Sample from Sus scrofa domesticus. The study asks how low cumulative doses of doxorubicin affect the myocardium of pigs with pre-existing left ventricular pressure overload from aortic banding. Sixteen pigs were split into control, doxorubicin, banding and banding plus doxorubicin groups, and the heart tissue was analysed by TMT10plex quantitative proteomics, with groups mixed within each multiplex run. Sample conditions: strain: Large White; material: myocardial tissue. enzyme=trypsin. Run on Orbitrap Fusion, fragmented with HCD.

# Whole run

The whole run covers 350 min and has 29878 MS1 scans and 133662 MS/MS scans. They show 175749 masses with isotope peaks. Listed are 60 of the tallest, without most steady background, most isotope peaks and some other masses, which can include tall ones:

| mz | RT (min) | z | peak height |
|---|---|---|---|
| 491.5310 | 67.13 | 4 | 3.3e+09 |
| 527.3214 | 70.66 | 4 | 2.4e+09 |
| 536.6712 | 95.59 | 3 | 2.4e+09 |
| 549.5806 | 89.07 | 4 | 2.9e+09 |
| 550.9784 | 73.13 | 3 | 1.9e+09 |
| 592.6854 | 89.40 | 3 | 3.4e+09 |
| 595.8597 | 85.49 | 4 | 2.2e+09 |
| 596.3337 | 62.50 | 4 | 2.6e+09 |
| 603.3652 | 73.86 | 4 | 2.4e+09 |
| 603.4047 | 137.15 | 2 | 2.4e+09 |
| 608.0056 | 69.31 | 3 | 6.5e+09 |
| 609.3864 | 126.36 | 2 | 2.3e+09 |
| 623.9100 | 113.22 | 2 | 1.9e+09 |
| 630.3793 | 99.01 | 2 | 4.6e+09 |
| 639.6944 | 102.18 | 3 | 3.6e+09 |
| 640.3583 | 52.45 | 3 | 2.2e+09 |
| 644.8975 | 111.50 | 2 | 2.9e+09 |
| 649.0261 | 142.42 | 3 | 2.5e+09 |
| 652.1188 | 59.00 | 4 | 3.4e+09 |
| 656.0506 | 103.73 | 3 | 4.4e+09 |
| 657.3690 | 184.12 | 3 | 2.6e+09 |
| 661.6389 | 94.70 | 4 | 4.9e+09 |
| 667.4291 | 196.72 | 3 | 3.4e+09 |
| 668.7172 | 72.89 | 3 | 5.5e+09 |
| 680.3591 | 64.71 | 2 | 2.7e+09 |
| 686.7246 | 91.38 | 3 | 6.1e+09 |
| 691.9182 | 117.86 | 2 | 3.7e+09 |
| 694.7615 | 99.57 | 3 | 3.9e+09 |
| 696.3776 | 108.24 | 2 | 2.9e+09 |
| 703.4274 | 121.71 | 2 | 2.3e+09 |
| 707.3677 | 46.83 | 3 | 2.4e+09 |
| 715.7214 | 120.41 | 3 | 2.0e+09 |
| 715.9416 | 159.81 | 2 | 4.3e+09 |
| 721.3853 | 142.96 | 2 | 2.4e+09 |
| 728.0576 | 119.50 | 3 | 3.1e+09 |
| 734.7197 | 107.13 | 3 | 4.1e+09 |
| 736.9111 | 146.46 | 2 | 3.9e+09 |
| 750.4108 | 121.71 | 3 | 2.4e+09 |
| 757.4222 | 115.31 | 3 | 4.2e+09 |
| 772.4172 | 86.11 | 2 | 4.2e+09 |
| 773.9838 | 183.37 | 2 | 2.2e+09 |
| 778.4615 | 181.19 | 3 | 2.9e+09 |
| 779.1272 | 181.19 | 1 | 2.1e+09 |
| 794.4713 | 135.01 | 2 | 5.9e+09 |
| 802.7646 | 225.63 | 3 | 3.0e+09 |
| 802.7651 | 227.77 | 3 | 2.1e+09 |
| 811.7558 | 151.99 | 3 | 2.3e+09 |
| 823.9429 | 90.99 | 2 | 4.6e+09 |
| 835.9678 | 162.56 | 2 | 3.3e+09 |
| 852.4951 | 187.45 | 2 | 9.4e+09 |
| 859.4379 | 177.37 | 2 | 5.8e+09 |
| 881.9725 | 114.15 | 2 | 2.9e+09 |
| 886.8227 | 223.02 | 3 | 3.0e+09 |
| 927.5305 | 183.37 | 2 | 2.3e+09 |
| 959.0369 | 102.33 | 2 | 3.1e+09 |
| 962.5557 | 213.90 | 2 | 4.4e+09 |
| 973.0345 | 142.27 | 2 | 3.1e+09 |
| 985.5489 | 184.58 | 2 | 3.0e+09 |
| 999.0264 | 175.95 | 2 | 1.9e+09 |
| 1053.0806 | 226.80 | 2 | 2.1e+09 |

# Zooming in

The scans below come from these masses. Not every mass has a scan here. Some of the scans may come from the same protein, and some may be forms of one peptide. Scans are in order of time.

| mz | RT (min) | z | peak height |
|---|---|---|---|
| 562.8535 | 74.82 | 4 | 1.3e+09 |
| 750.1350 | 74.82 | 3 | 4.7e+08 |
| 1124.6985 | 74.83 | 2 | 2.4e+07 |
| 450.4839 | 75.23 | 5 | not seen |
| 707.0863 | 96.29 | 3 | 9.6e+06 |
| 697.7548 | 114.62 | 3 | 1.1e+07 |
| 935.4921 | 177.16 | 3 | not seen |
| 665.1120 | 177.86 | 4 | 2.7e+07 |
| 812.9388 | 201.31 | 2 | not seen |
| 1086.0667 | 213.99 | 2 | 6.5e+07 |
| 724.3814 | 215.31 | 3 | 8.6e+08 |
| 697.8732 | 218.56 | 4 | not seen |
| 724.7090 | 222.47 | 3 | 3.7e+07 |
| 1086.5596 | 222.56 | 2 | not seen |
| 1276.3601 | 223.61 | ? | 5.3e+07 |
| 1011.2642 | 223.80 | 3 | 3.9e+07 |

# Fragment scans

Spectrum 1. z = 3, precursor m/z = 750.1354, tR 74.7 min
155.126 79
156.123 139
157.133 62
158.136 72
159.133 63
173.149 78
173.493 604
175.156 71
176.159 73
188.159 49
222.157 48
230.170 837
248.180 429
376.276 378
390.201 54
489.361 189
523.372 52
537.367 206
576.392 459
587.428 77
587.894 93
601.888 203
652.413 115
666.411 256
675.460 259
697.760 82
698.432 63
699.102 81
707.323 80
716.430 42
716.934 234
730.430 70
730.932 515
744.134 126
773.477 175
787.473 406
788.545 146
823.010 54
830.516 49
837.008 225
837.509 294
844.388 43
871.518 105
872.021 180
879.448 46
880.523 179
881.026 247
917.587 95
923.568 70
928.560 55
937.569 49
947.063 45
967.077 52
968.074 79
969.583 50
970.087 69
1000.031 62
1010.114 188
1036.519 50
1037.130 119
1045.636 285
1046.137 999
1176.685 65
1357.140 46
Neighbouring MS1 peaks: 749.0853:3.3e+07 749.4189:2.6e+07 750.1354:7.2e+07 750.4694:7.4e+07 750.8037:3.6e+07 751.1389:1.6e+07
Suggested sequence: (tmt)-K(tmt)K(tmt)EEEELVSLK(tmt)
Assignment confidence: 99%
Source protein: Troponin T, cardiac muscle (Tnnt2, H8WGD3)
Ions assigned: 230.17 is cleaved tag | 730.93 is b(6)^2 | 576.39 is y(3) | 787.47 is b(7)^2 | 376.28 is y(1) | 837.51 is b(8)^2 isotope | 675.46 is y(4) | 666.41 is b(5)^2 | 881.03 is b(9)^2 isotope | 837.01 is b(8)^2 | 537.37 is b(3)^2 | 601.89 is b(4)^2 | 489.36 is y(2) | 872.02 is b(9)-H2O^2 isotope | 880.52 is b(9)^2 | 788.55 is y(5) | 744.13 is precursor-H2O^3 | 871.52 is b(9)-H2O^2 | 917.59 is y(6) | 587.43 is b(1) | 928.56 is b(10)-NH3^2

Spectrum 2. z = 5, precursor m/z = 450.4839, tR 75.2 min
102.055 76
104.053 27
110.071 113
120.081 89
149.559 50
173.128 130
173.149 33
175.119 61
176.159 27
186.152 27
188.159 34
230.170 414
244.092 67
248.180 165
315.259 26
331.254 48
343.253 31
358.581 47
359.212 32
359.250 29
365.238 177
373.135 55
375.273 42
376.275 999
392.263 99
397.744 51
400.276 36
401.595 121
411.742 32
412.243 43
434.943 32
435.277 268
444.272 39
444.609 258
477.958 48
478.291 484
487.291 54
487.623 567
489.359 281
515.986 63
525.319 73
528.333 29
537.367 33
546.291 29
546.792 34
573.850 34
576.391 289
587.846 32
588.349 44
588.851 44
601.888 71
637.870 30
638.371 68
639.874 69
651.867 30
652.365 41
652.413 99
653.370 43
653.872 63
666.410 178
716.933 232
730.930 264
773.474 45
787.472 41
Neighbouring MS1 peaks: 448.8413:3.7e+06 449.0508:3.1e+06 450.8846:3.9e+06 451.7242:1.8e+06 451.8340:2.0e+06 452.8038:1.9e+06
Same neutral mass as scan 1, in a different charge state. The peaks in common include that scan's b(3)^2, b(4)^2, b(5)^2, b(6)^2, b(7)^2, y(1), y(2) and y(3).
Suggested sequence: (tmt)-K(tmt)K(tmt)EEEELVSLK(tmt)
Assignment confidence: 99%
Source protein: Troponin T, cardiac muscle (Tnnt2, H8WGD3)
Ions assigned: 376.28 is y(1) | 487.62 is b(6)^3 | 230.17 is cleaved tag | 576.39 is y(3) | 489.36 is y(2) | 730.93 is b(6)^2 | 444.61 is b(5)^3 | 666.41 is b(5)^2 | 401.60 is b(4)^3 | 102.06 is E immonium | 525.32 is b(7)^3 | 601.89 is b(4)^2 | 358.58 is b(3)^3 | 787.47 is b(7)^2 | 537.37 is b(3)^2 | 359.25 is y(1)-NH3

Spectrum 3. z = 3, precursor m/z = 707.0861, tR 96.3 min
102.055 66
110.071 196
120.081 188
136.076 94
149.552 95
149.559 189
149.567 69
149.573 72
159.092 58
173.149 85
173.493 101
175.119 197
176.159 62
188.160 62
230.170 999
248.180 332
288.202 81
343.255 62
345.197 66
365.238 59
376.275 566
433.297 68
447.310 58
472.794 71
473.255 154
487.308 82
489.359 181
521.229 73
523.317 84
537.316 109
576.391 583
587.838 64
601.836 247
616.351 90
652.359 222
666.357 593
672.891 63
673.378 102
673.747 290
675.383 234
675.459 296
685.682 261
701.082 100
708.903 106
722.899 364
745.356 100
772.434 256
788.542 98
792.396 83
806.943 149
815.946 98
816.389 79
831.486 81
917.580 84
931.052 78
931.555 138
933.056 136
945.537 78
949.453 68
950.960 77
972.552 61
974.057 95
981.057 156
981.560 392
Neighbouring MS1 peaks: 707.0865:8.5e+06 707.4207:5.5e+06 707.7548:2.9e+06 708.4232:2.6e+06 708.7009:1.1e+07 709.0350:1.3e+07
Compared with scan 2, this peptide measures about 129.15 Da lighter. Recurring here: that scan's y(1), y(2) and y(3). Shifted by that mass, divided by the ion's charge: scan 2's b(3)^2 to 472.79, b(4)^2 to 537.32, b(5)^2 to 601.84, b(6)^2 to 666.36, b(7)^2 to 722.90.
Suggested sequence: (tmt)-K(succ)K(tmt)EEEELVSLK(tmt)
Assignment confidence: 85%
Other candidates: none of these 15%
Source protein: Troponin T, cardiac muscle (Tnnt2, H8WGD3)
Ions assigned: 230.17 is cleaved tag | 666.36 is b(6)^2 | 576.39 is y(3) | 376.28 is y(1) | 722.90 is b(7)^2 | 675.46 is y(4) | 772.43 is b(8)^2 | 601.84 is b(5)^2 | 489.36 is y(2) | 806.94 is b(9)-H2O^2 | 537.32 is b(4)^2 | 701.08 is precursor-H2O^3 | 815.95 is b(9)^2 | 788.54 is y(5) | 616.35 is int. K(tmt)EE | 917.58 is y(6) | 831.49 is y(10)^2 | 472.79 is b(3)^2 | 102.06 is E immonium

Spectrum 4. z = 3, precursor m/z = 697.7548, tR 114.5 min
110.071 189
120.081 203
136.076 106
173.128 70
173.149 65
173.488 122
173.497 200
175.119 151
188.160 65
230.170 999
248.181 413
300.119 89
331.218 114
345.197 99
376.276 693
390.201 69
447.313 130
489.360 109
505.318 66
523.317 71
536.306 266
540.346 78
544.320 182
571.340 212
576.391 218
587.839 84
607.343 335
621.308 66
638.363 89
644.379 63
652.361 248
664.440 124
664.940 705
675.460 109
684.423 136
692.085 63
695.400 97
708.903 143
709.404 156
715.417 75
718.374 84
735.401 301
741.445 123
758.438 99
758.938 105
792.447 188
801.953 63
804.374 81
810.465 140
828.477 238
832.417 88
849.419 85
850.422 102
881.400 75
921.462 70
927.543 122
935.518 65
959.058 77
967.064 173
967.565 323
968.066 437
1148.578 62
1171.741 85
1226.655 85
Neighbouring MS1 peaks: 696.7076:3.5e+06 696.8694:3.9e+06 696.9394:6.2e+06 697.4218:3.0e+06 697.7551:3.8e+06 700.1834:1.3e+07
Compared with scan 2, the neutral mass is about 157.14 Da lighter. Recurring here: that scan's y(1), y(2) and y(3). Shifted by that mass, divided by the ion's charge: scan 2's b(4)^2 to 523.32, b(5)^2 to 587.84, b(6)^2 to 652.36, b(7)^2 to 708.90.
Suggested sequence: (tmt)-K(lac)K(tmt)EEEELVSLK(tmt)
Assignment confidence: 60%
Other candidates: none of these 40%
Source protein: Troponin T, cardiac muscle (Tnnt2, H8WGD3), if the peptide is right
Ions assigned: 230.17 is cleaved tag | 376.28 is y(1) | 652.36 is b(6)^2 | 576.39 is y(3) | 709.40 is b(7)^2 isotope | 708.90 is b(7)^2 | 489.36 is y(2) | 675.46 is y(4) | 758.94 is b(8)^2 isotope | 758.44 is b(8)^2 | 587.84 is b(5)^2 | 523.32 is b(4)^2 | 692.09 is precursor-NH3^3 | 801.95 is b(9)^2

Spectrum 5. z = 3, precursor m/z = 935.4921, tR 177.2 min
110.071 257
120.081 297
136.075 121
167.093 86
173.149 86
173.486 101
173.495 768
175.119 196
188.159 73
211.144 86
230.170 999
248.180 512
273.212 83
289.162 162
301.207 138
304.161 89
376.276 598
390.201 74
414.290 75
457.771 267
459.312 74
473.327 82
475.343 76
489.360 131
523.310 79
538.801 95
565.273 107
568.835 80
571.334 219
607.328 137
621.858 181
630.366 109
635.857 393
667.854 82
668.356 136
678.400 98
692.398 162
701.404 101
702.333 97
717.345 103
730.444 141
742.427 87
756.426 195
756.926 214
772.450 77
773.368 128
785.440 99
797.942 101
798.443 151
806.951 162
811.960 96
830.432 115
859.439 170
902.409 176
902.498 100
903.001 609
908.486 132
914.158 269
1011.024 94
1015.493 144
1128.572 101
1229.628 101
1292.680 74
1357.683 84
Suggested sequence: (tmt)-M(ox)EK(tmt)DLNELQTLIEAHFENR
Assignment confidence: 99%
Source protein: Troponin T, cardiac muscle (Tnnt2, H8WGD3)
Ions assigned: 230.17 is cleaved tag | 120.08 is F immonium | 914.16 is precursor-CH4SO^3 | 110.07 is H immonium | 175.12 is y(1) | 902.41 is y(7) | 289.16 is y(2) | 1015.49 is y(8) | 773.37 is y(6) | 830.43 is b(10)-NH3^2 | 565.27 is y(4) | 1229.63 is y(10) | 1128.57 is y(9) | 702.33 is y(5) | 1357.68 is y(11) | 667.85 is b(7)^2

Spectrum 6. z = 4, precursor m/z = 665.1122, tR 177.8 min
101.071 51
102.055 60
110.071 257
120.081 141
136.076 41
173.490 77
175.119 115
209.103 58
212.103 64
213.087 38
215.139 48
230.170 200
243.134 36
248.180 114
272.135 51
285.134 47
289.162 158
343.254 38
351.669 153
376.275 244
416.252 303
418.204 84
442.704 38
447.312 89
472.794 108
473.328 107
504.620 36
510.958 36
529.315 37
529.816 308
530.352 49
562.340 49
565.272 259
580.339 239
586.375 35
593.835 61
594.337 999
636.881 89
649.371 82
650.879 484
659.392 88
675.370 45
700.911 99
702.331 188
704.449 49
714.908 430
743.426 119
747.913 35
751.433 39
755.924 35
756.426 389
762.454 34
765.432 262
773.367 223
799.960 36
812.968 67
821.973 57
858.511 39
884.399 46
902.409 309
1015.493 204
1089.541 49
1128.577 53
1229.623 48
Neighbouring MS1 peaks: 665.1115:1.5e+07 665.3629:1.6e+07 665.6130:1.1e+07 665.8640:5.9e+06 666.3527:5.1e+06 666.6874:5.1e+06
Against scan 5, this peptide measures about 147.03 Da lighter. Shared peaks include scan 5's y(2), y(4), y(5), y(6), y(7), y(8), y(9) and y(10). Moved by the same mass, divided by the ion's charge: that scan's b(7)^2 to 594.34 (b(6)^2 here).
Suggested sequence: (tmt)-EK(tmt)DLNELQTLIEAHFENR
Assignment confidence: 99%
Source protein: Troponin T, cardiac muscle (Tnnt2, H8WGD3)
Ions assigned: 594.34 is b(6)^2 | 650.88 is b(7)^2 | 714.91 is b(8)^2 | 756.43 is b(9)-H2O^2 | 902.41 is y(7) | 529.82 is b(5)^2 | 416.25 is b(3)^2 | 765.43 is b(9)^2 | 565.27 is y(4) | 110.07 is H immonium | 773.37 is y(6) | 1015.49 is y(8) | 230.17 is cleaved tag | 702.33 is y(5) | 289.16 is y(2) | 351.67 is y(5)^2 | 120.08 is F immonium | 175.12 is y(1) | 472.79 is b(4)^2 | 418.20 is y(3) | 812.97 is b(10)-H2O^2 | 102.06 is E immonium | 209.10 is int. AH | 821.97 is b(10)^2 | 1128.58 is y(9) | 101.07 is Q immonium | 272.14 is y(2)-NH3 | 215.14 is int. TL | 1229.62 is y(10) | 285.13 is int. HF | 884.40 is y(7)-H2O | 442.70 is y(7)-H2O^2 | 243.13 is int. EL | 586.38 is int. K(tmt)DL

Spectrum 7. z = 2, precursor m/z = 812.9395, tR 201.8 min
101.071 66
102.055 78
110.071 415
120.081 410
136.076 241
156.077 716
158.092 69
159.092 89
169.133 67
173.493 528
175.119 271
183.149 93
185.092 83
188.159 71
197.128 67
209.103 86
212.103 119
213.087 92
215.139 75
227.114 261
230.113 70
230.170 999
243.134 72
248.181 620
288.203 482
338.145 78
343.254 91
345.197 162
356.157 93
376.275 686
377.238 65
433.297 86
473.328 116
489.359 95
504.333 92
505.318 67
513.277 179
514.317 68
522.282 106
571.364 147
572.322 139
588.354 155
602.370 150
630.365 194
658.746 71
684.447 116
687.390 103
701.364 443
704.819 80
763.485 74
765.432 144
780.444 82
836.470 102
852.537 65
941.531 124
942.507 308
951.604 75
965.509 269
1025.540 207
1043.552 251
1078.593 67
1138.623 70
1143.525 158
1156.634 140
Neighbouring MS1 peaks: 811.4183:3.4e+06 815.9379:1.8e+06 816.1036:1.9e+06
Suggested sequence: (tmt)-DLNELQTLIEAH
Assignment confidence: 99%
Source protein: Troponin T, cardiac muscle (Tnnt2, H8WGD3)
Ions assigned: 230.17 is cleaved tag | 156.08 is y(1) | 701.36 is b(4) | 110.07 is H immonium | 942.51 is b(6) | 227.11 is y(2) | 1043.55 is b(7) | 1025.54 is b(7)-H2O | 345.20 is b(1) | 1156.63 is b(8) | 572.32 is b(3) | 356.16 is y(3) | 209.10 is y(2)-H2O | 102.06 is E immonium | 338.15 is y(3)-H2O | 1138.62 is b(8)-H2O | 101.07 is Q immonium

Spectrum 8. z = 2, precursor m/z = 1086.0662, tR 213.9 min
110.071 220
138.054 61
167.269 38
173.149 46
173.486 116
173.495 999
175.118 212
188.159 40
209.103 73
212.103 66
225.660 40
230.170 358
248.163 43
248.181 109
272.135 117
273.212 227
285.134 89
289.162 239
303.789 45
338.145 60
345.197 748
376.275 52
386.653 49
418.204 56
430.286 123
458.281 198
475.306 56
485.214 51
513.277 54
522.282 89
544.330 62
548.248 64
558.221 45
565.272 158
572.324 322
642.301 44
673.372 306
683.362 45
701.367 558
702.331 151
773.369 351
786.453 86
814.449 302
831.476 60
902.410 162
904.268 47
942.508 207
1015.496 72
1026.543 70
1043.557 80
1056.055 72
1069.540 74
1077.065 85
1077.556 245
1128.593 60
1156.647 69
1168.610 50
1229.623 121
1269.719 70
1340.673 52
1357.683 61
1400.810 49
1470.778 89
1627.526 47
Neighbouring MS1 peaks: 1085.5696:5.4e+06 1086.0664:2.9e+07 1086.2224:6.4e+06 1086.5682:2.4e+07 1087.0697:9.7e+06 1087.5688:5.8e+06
Against scan 6, this peptide measures about 486.30 Da lighter. Shared peaks include scan 6's y(2), y(3), y(4), y(5), y(6), y(7), y(8) and y(10).
Suggested sequence: (tmt)-DLNELQTLIEAHFENR
Assignment confidence: 99%
Source protein: Troponin T, cardiac muscle (Tnnt2, H8WGD3)
Ions assigned: 345.20 is b(1) | 701.37 is b(4) | 230.17 is cleaved tag | 773.37 is y(6) | 572.32 is b(3) | 673.37 is a(4) | 814.45 is b(5) | 1077.56 is precursor-NH3^2 | 289.16 is y(2) | 110.07 is H immonium | 175.12 is y(1) | 942.51 is b(6) | 458.28 is b(2) | 902.41 is y(7) | 565.27 is y(4) | 702.33 is y(5) | 430.29 is a(2) | 1229.62 is y(10) | 272.14 is y(2)-NH3 | 1470.78 is y(12) | 285.13 is int. HF | 786.45 is a(5) | 1077.07 is precursor-H2O^2 | 1043.56 is b(7) | 209.10 is int. AH | 1015.50 is y(8) | 1269.72 is b(9) | 1156.65 is b(8) | 548.25 is y(4)-NH3 | 544.33 is a(3) | 1357.68 is y(11) | 338.15 is int. EAH | 418.20 is y(3) | 485.21 is int. EAHF | 683.36 is b(4)-H2O

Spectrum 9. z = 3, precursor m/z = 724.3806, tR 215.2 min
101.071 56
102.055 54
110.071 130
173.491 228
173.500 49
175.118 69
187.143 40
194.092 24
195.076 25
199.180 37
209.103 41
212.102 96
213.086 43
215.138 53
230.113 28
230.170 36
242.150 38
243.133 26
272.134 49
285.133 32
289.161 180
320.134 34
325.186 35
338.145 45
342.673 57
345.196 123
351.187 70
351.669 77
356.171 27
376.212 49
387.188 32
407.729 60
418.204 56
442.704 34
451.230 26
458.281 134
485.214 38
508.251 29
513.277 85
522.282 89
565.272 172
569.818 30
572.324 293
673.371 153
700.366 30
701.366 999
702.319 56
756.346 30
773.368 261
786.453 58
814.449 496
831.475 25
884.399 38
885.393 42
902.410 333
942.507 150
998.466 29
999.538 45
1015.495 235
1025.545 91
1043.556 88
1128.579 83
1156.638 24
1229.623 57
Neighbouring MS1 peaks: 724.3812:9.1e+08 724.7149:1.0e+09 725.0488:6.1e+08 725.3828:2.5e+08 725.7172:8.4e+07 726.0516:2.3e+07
Same neutral mass as scan 8, in a different charge state. Shared peaks include that scan's y(1), y(2), y(3), y(4), y(6), y(7), y(8) and y(10).
Suggested sequence: (tmt)-DLNELQTLIEAHFENR
Assignment confidence: 99%
Source protein: Troponin T, cardiac muscle (Tnnt2, H8WGD3)
Ions assigned: 701.37 is b(4) | 814.45 is b(5) | 902.41 is y(7) | 572.32 is b(3) | 773.37 is y(6) | 1015.50 is y(8) | 289.16 is y(2) | 565.27 is y(4) | 673.37 is a(4) | 942.51 is b(6) | 458.28 is b(2) | 110.07 is H immonium | 345.20 is b(1) | 212.10 is int. QT-H2O | 1025.55 is b(7)-H2O | 1043.56 is b(7) | 1128.58 is y(9) | 351.67 is y(5)^2 | 175.12 is y(1) | 786.45 is a(5) | 1229.62 is y(10) | 418.20 is y(3) | 101.07 is Q immonium | 102.06 is E immonium | 215.14 is int. TL | 272.13 is y(2)-NH3 | 338.15 is int. EAH | 209.10 is int. AH | 187.14 is int. TL-CO | 242.15 is int. LQ | 884.40 is y(7)-H2O | 485.21 is int. EAHF | 230.17 is cleaved tag | 320.13 is int. EAH-H2O | 442.70 is y(7)-H2O^2 | 285.13 is int. HF | 387.19 is y(6)^2 | 756.35 is y(6)-NH3 | 508.25 is y(8)^2 | 998.47 is y(8)-NH3 | 230.11 is int. QT | 356.17 is int. AHF | 243.13 is int. EL | 451.23 is int. IEAH | 1156.64 is b(8)

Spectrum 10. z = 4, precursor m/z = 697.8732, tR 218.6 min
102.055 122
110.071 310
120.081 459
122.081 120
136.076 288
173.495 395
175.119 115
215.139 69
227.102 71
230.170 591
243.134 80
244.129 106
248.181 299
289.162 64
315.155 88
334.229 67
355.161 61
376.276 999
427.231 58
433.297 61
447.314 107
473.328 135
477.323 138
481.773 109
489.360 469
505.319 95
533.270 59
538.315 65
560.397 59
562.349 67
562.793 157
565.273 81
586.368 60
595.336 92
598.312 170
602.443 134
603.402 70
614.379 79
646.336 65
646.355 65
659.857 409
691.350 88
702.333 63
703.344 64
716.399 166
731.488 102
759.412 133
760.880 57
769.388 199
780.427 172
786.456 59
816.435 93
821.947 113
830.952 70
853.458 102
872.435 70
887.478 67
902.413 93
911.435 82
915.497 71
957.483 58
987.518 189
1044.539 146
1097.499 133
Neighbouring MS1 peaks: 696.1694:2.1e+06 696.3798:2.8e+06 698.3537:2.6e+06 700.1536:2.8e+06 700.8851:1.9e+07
Relative to scan 5, this peptide measures about 15.99 Da lighter. The peaks in common include scan 5's y(1), y(2), y(4), y(5) and y(7). Moved by the same mass, divided by the ion's charge: that scan's b(7)^2 to 659.86.
Suggested sequence: (tmt)-MEK(tmt)DLNELQTLIEAHFENR
Assignment confidence: 99%
Source protein: Troponin T, cardiac muscle (Tnnt2, H8WGD3)
Ions assigned: 230.17 is cleaved tag | 120.08 is F immonium | 659.86 is b(7)^2 | 110.07 is H immonium | 780.43 is b(9)^2 | 716.40 is b(8)^2 | 102.06 is E immonium | 175.12 is y(1) | 821.95 is b(10)-H2O^2 | 481.77 is b(4)^2 | 902.41 is y(7) | 595.34 is b(6)^2 | 565.27 is y(4) | 830.95 is b(10)^2 | 538.32 is b(5)^2 | 289.16 is y(2) | 702.33 is y(5)

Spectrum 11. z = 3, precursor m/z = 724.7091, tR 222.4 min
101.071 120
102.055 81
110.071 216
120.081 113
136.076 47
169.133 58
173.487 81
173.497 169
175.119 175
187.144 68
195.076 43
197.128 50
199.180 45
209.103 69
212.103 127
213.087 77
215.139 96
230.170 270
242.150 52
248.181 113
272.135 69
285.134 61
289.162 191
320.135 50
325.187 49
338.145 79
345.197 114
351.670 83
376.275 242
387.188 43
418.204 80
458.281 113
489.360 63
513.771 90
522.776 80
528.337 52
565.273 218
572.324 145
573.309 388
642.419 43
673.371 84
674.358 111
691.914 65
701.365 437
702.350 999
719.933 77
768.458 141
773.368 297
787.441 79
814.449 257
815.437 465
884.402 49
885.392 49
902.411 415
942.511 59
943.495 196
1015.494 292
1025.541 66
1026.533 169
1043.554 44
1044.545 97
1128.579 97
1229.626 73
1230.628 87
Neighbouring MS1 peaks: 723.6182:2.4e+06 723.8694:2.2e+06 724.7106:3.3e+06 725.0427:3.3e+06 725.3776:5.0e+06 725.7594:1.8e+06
Against scan 9, this peptide measures about 0.99 Da heavier. Shared peaks include that scan's y(4), y(5)^2, y(6), y(6)^2, y(7), y(8), y(9) and y(10). Moved by the same mass: scan 9's b(3) to 573.31, b(4) to 702.35, b(5) to 815.44, b(6) to 943.50, b(7) to 1044.55.
Suggested sequence: (tmt)-DLN(deam)ELQTLIEAHFENR
Assignment confidence: 80%
Other candidates: (tmt)-DLNELQ(deam)TLIEAHFENR 20%
Source protein: Troponin T, cardiac muscle (Tnnt2, H8WGD3)
Ions assigned, assuming the first: 702.35 is b(4) | 815.44 is b(5) | 902.41 is y(7) | 573.31 is b(3) | 773.37 is y(6) | 1015.49 is y(8) | 230.17 is cleaved tag | 565.27 is y(4) | 110.07 is H immonium | 943.50 is b(6) | 289.16 is y(2) | 175.12 is y(1) | 1026.53 is b(7)-H2O | 101.07 is Q immonium | 345.20 is b(1) | 458.28 is b(2) | 120.08 is F immonium | 674.36 is a(4) | 1044.55 is b(7) | 1128.58 is y(9) | 215.14 is int. TL | 1230.63 is y(10) isotope | 351.67 is y(5)^2 | 102.06 is E immonium | 418.20 is y(3) | 338.15 is int. EAH | 787.44 is a(5) | 1229.63 is y(10) | 209.10 is int. AH | 272.14 is y(2)-NH3 | 187.14 is int. TL-CO | 285.13 is int. HF | 242.15 is int. LQ | 320.14 is int. EAH-H2O | 197.13 is int. TL-H2O | 885.39 is y(7)-NH3 | 884.40 is y(7)-H2O | 387.19 is y(6)^2

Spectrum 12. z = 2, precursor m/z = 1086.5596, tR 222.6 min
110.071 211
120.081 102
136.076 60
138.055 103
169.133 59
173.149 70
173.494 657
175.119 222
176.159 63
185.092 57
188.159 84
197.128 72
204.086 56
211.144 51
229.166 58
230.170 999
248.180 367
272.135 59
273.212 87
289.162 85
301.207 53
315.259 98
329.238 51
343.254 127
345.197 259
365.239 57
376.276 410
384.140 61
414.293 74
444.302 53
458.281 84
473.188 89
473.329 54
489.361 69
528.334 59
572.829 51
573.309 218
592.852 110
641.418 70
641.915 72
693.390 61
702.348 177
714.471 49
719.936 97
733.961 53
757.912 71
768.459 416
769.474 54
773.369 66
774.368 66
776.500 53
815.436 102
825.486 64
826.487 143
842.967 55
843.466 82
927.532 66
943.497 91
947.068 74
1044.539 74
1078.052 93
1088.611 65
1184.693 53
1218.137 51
Relative to scan 9, this peptide measures about 0.98 Da heavier. Recurring here: that scan's b(1), b(2), y(1), y(2) and y(6). Moved by the same mass: that scan's b(3) to 573.31, b(4) to 702.35, b(5) to 815.44, b(6) to 943.50, b(7) to 1044.54.
Suggested sequence: (tmt)-DLN(deam)ELQTLIEAHFENR
Assignment confidence: 99%
Source protein: Troponin T, cardiac muscle (Tnnt2, H8WGD3)
Ions assigned: 230.17 is cleaved tag | 345.20 is b(1) | 175.12 is y(1) | 573.31 is b(3) | 110.07 is H immonium | 702.35 is b(4) | 815.44 is b(5) | 120.08 is F immonium | 1078.05 is precursor-NH3^2 | 943.50 is b(6) | 289.16 is y(2) | 458.28 is b(2) | 1044.54 is b(7) | 774.37 is y(6) isotope | 773.37 is y(6) | 272.14 is y(2)-NH3

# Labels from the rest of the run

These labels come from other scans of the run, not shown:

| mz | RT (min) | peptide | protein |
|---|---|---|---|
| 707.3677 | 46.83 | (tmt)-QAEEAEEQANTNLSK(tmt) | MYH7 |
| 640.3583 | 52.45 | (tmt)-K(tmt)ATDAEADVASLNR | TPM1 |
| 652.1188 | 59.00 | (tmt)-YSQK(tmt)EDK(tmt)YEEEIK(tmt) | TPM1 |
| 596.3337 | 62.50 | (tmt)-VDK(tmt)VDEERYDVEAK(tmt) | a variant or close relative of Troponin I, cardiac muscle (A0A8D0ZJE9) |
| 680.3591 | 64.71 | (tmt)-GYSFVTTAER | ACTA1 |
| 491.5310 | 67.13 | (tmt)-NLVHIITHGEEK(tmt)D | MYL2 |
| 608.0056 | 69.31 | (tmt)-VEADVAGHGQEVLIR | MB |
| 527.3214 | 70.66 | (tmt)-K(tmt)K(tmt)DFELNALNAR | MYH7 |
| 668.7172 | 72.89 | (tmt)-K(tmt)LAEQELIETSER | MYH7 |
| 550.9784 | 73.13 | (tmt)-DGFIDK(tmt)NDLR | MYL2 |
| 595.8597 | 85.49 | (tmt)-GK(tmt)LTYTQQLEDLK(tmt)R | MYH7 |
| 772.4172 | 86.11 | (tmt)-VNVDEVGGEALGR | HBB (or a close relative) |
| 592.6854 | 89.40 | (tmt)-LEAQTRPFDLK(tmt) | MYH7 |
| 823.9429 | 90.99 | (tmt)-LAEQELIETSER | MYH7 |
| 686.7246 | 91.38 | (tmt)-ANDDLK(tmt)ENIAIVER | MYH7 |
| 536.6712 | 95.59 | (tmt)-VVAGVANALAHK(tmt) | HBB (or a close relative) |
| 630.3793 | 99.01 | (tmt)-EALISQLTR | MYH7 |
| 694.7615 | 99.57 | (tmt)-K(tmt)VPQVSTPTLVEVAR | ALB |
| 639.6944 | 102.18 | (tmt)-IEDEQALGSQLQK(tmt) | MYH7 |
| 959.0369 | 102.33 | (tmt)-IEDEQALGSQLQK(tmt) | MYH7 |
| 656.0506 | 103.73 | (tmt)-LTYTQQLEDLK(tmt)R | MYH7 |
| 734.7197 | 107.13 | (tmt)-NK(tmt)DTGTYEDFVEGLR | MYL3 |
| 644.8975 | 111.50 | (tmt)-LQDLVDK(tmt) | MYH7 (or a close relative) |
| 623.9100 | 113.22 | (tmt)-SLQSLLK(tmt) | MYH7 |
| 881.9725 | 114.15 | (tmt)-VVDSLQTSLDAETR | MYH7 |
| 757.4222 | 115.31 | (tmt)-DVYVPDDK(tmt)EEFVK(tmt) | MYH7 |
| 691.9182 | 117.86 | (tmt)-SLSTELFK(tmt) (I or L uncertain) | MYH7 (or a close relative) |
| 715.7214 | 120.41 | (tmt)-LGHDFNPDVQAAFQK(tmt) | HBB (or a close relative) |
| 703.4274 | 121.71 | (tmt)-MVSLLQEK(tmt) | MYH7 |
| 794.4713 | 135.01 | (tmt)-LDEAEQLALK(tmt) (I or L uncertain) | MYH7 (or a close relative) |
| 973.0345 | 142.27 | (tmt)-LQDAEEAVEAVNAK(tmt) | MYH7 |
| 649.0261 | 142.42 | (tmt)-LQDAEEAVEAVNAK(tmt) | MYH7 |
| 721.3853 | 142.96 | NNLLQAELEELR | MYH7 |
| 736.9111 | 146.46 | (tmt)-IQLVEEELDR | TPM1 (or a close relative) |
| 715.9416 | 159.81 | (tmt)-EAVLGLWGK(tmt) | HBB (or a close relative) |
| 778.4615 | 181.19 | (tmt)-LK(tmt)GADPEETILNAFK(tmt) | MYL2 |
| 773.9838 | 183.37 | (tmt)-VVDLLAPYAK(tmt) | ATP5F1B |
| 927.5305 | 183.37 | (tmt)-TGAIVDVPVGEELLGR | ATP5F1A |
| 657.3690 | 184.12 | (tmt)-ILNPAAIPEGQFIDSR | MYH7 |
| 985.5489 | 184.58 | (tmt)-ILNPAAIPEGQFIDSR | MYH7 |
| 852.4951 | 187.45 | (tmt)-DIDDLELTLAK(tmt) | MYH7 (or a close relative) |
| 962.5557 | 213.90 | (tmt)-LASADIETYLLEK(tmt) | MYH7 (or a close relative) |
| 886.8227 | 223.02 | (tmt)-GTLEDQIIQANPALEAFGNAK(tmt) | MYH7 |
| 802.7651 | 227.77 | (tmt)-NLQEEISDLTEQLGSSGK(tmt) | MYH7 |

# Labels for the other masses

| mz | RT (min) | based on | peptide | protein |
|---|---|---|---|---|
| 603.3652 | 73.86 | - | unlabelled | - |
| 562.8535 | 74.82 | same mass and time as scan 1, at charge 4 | (tmt)-K(tmt)K(tmt)EEEELVSLK(tmt) | Tnnt2 |
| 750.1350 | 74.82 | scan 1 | (tmt)-K(tmt)K(tmt)EEEELVSLK(tmt) | Tnnt2 |
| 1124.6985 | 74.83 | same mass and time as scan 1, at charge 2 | (tmt)-K(tmt)K(tmt)EEEELVSLK(tmt) | Tnnt2 |
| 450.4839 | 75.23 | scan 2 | (tmt)-K(tmt)K(tmt)EEEELVSLK(tmt) | Tnnt2 |
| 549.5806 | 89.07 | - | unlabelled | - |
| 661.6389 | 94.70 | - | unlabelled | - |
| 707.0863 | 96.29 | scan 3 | (tmt)-K(succ)K(tmt)EEEELVSLK(tmt) | Tnnt2 |
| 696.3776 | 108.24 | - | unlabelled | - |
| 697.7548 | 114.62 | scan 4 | (tmt)-K(lac)K(tmt)EEEELVSLK(tmt) (uncertain) | Tnnt2, if the peptide is right |
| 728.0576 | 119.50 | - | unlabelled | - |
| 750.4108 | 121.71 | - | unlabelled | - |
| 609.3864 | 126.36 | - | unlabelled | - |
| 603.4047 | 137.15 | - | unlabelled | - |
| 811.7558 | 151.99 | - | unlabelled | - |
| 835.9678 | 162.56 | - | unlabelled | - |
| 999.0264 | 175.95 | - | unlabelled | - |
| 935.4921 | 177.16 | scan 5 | (tmt)-M(ox)EK(tmt)DLNELQTLIEAHFENR | Tnnt2 |
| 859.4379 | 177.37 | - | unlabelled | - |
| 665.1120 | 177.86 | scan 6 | (tmt)-EK(tmt)DLNELQTLIEAHFENR | Tnnt2 |
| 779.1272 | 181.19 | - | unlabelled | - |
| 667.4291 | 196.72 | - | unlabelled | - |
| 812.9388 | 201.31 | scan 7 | (tmt)-DLNELQTLIEAH | Tnnt2 |
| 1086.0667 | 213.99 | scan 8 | (tmt)-DLNELQTLIEAHFENR | Tnnt2 |
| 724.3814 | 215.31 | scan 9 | (tmt)-DLNELQTLIEAHFENR | Tnnt2 |
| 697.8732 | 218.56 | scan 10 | (tmt)-MEK(tmt)DLNELQTLIEAHFENR | Tnnt2 |
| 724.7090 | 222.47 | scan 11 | (tmt)-DLN(deam)ELQTLIEAHFENR (site uncertain) | Tnnt2 |
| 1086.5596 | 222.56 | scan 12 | (tmt)-DLN(deam)ELQTLIEAHFENR | Tnnt2 |
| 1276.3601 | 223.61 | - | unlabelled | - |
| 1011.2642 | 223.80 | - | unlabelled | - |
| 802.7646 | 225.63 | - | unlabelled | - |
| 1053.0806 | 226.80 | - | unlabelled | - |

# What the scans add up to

- Scans 1, 2, 3, 5, 6, 7, 8, 9, 10, 11 and 12: 5 peptides of Troponin T, cardiac muscle (Tnnt2, H8WGD3). These scans cover residues 105-134 of its 297 residues. Scan 4 may belong here too.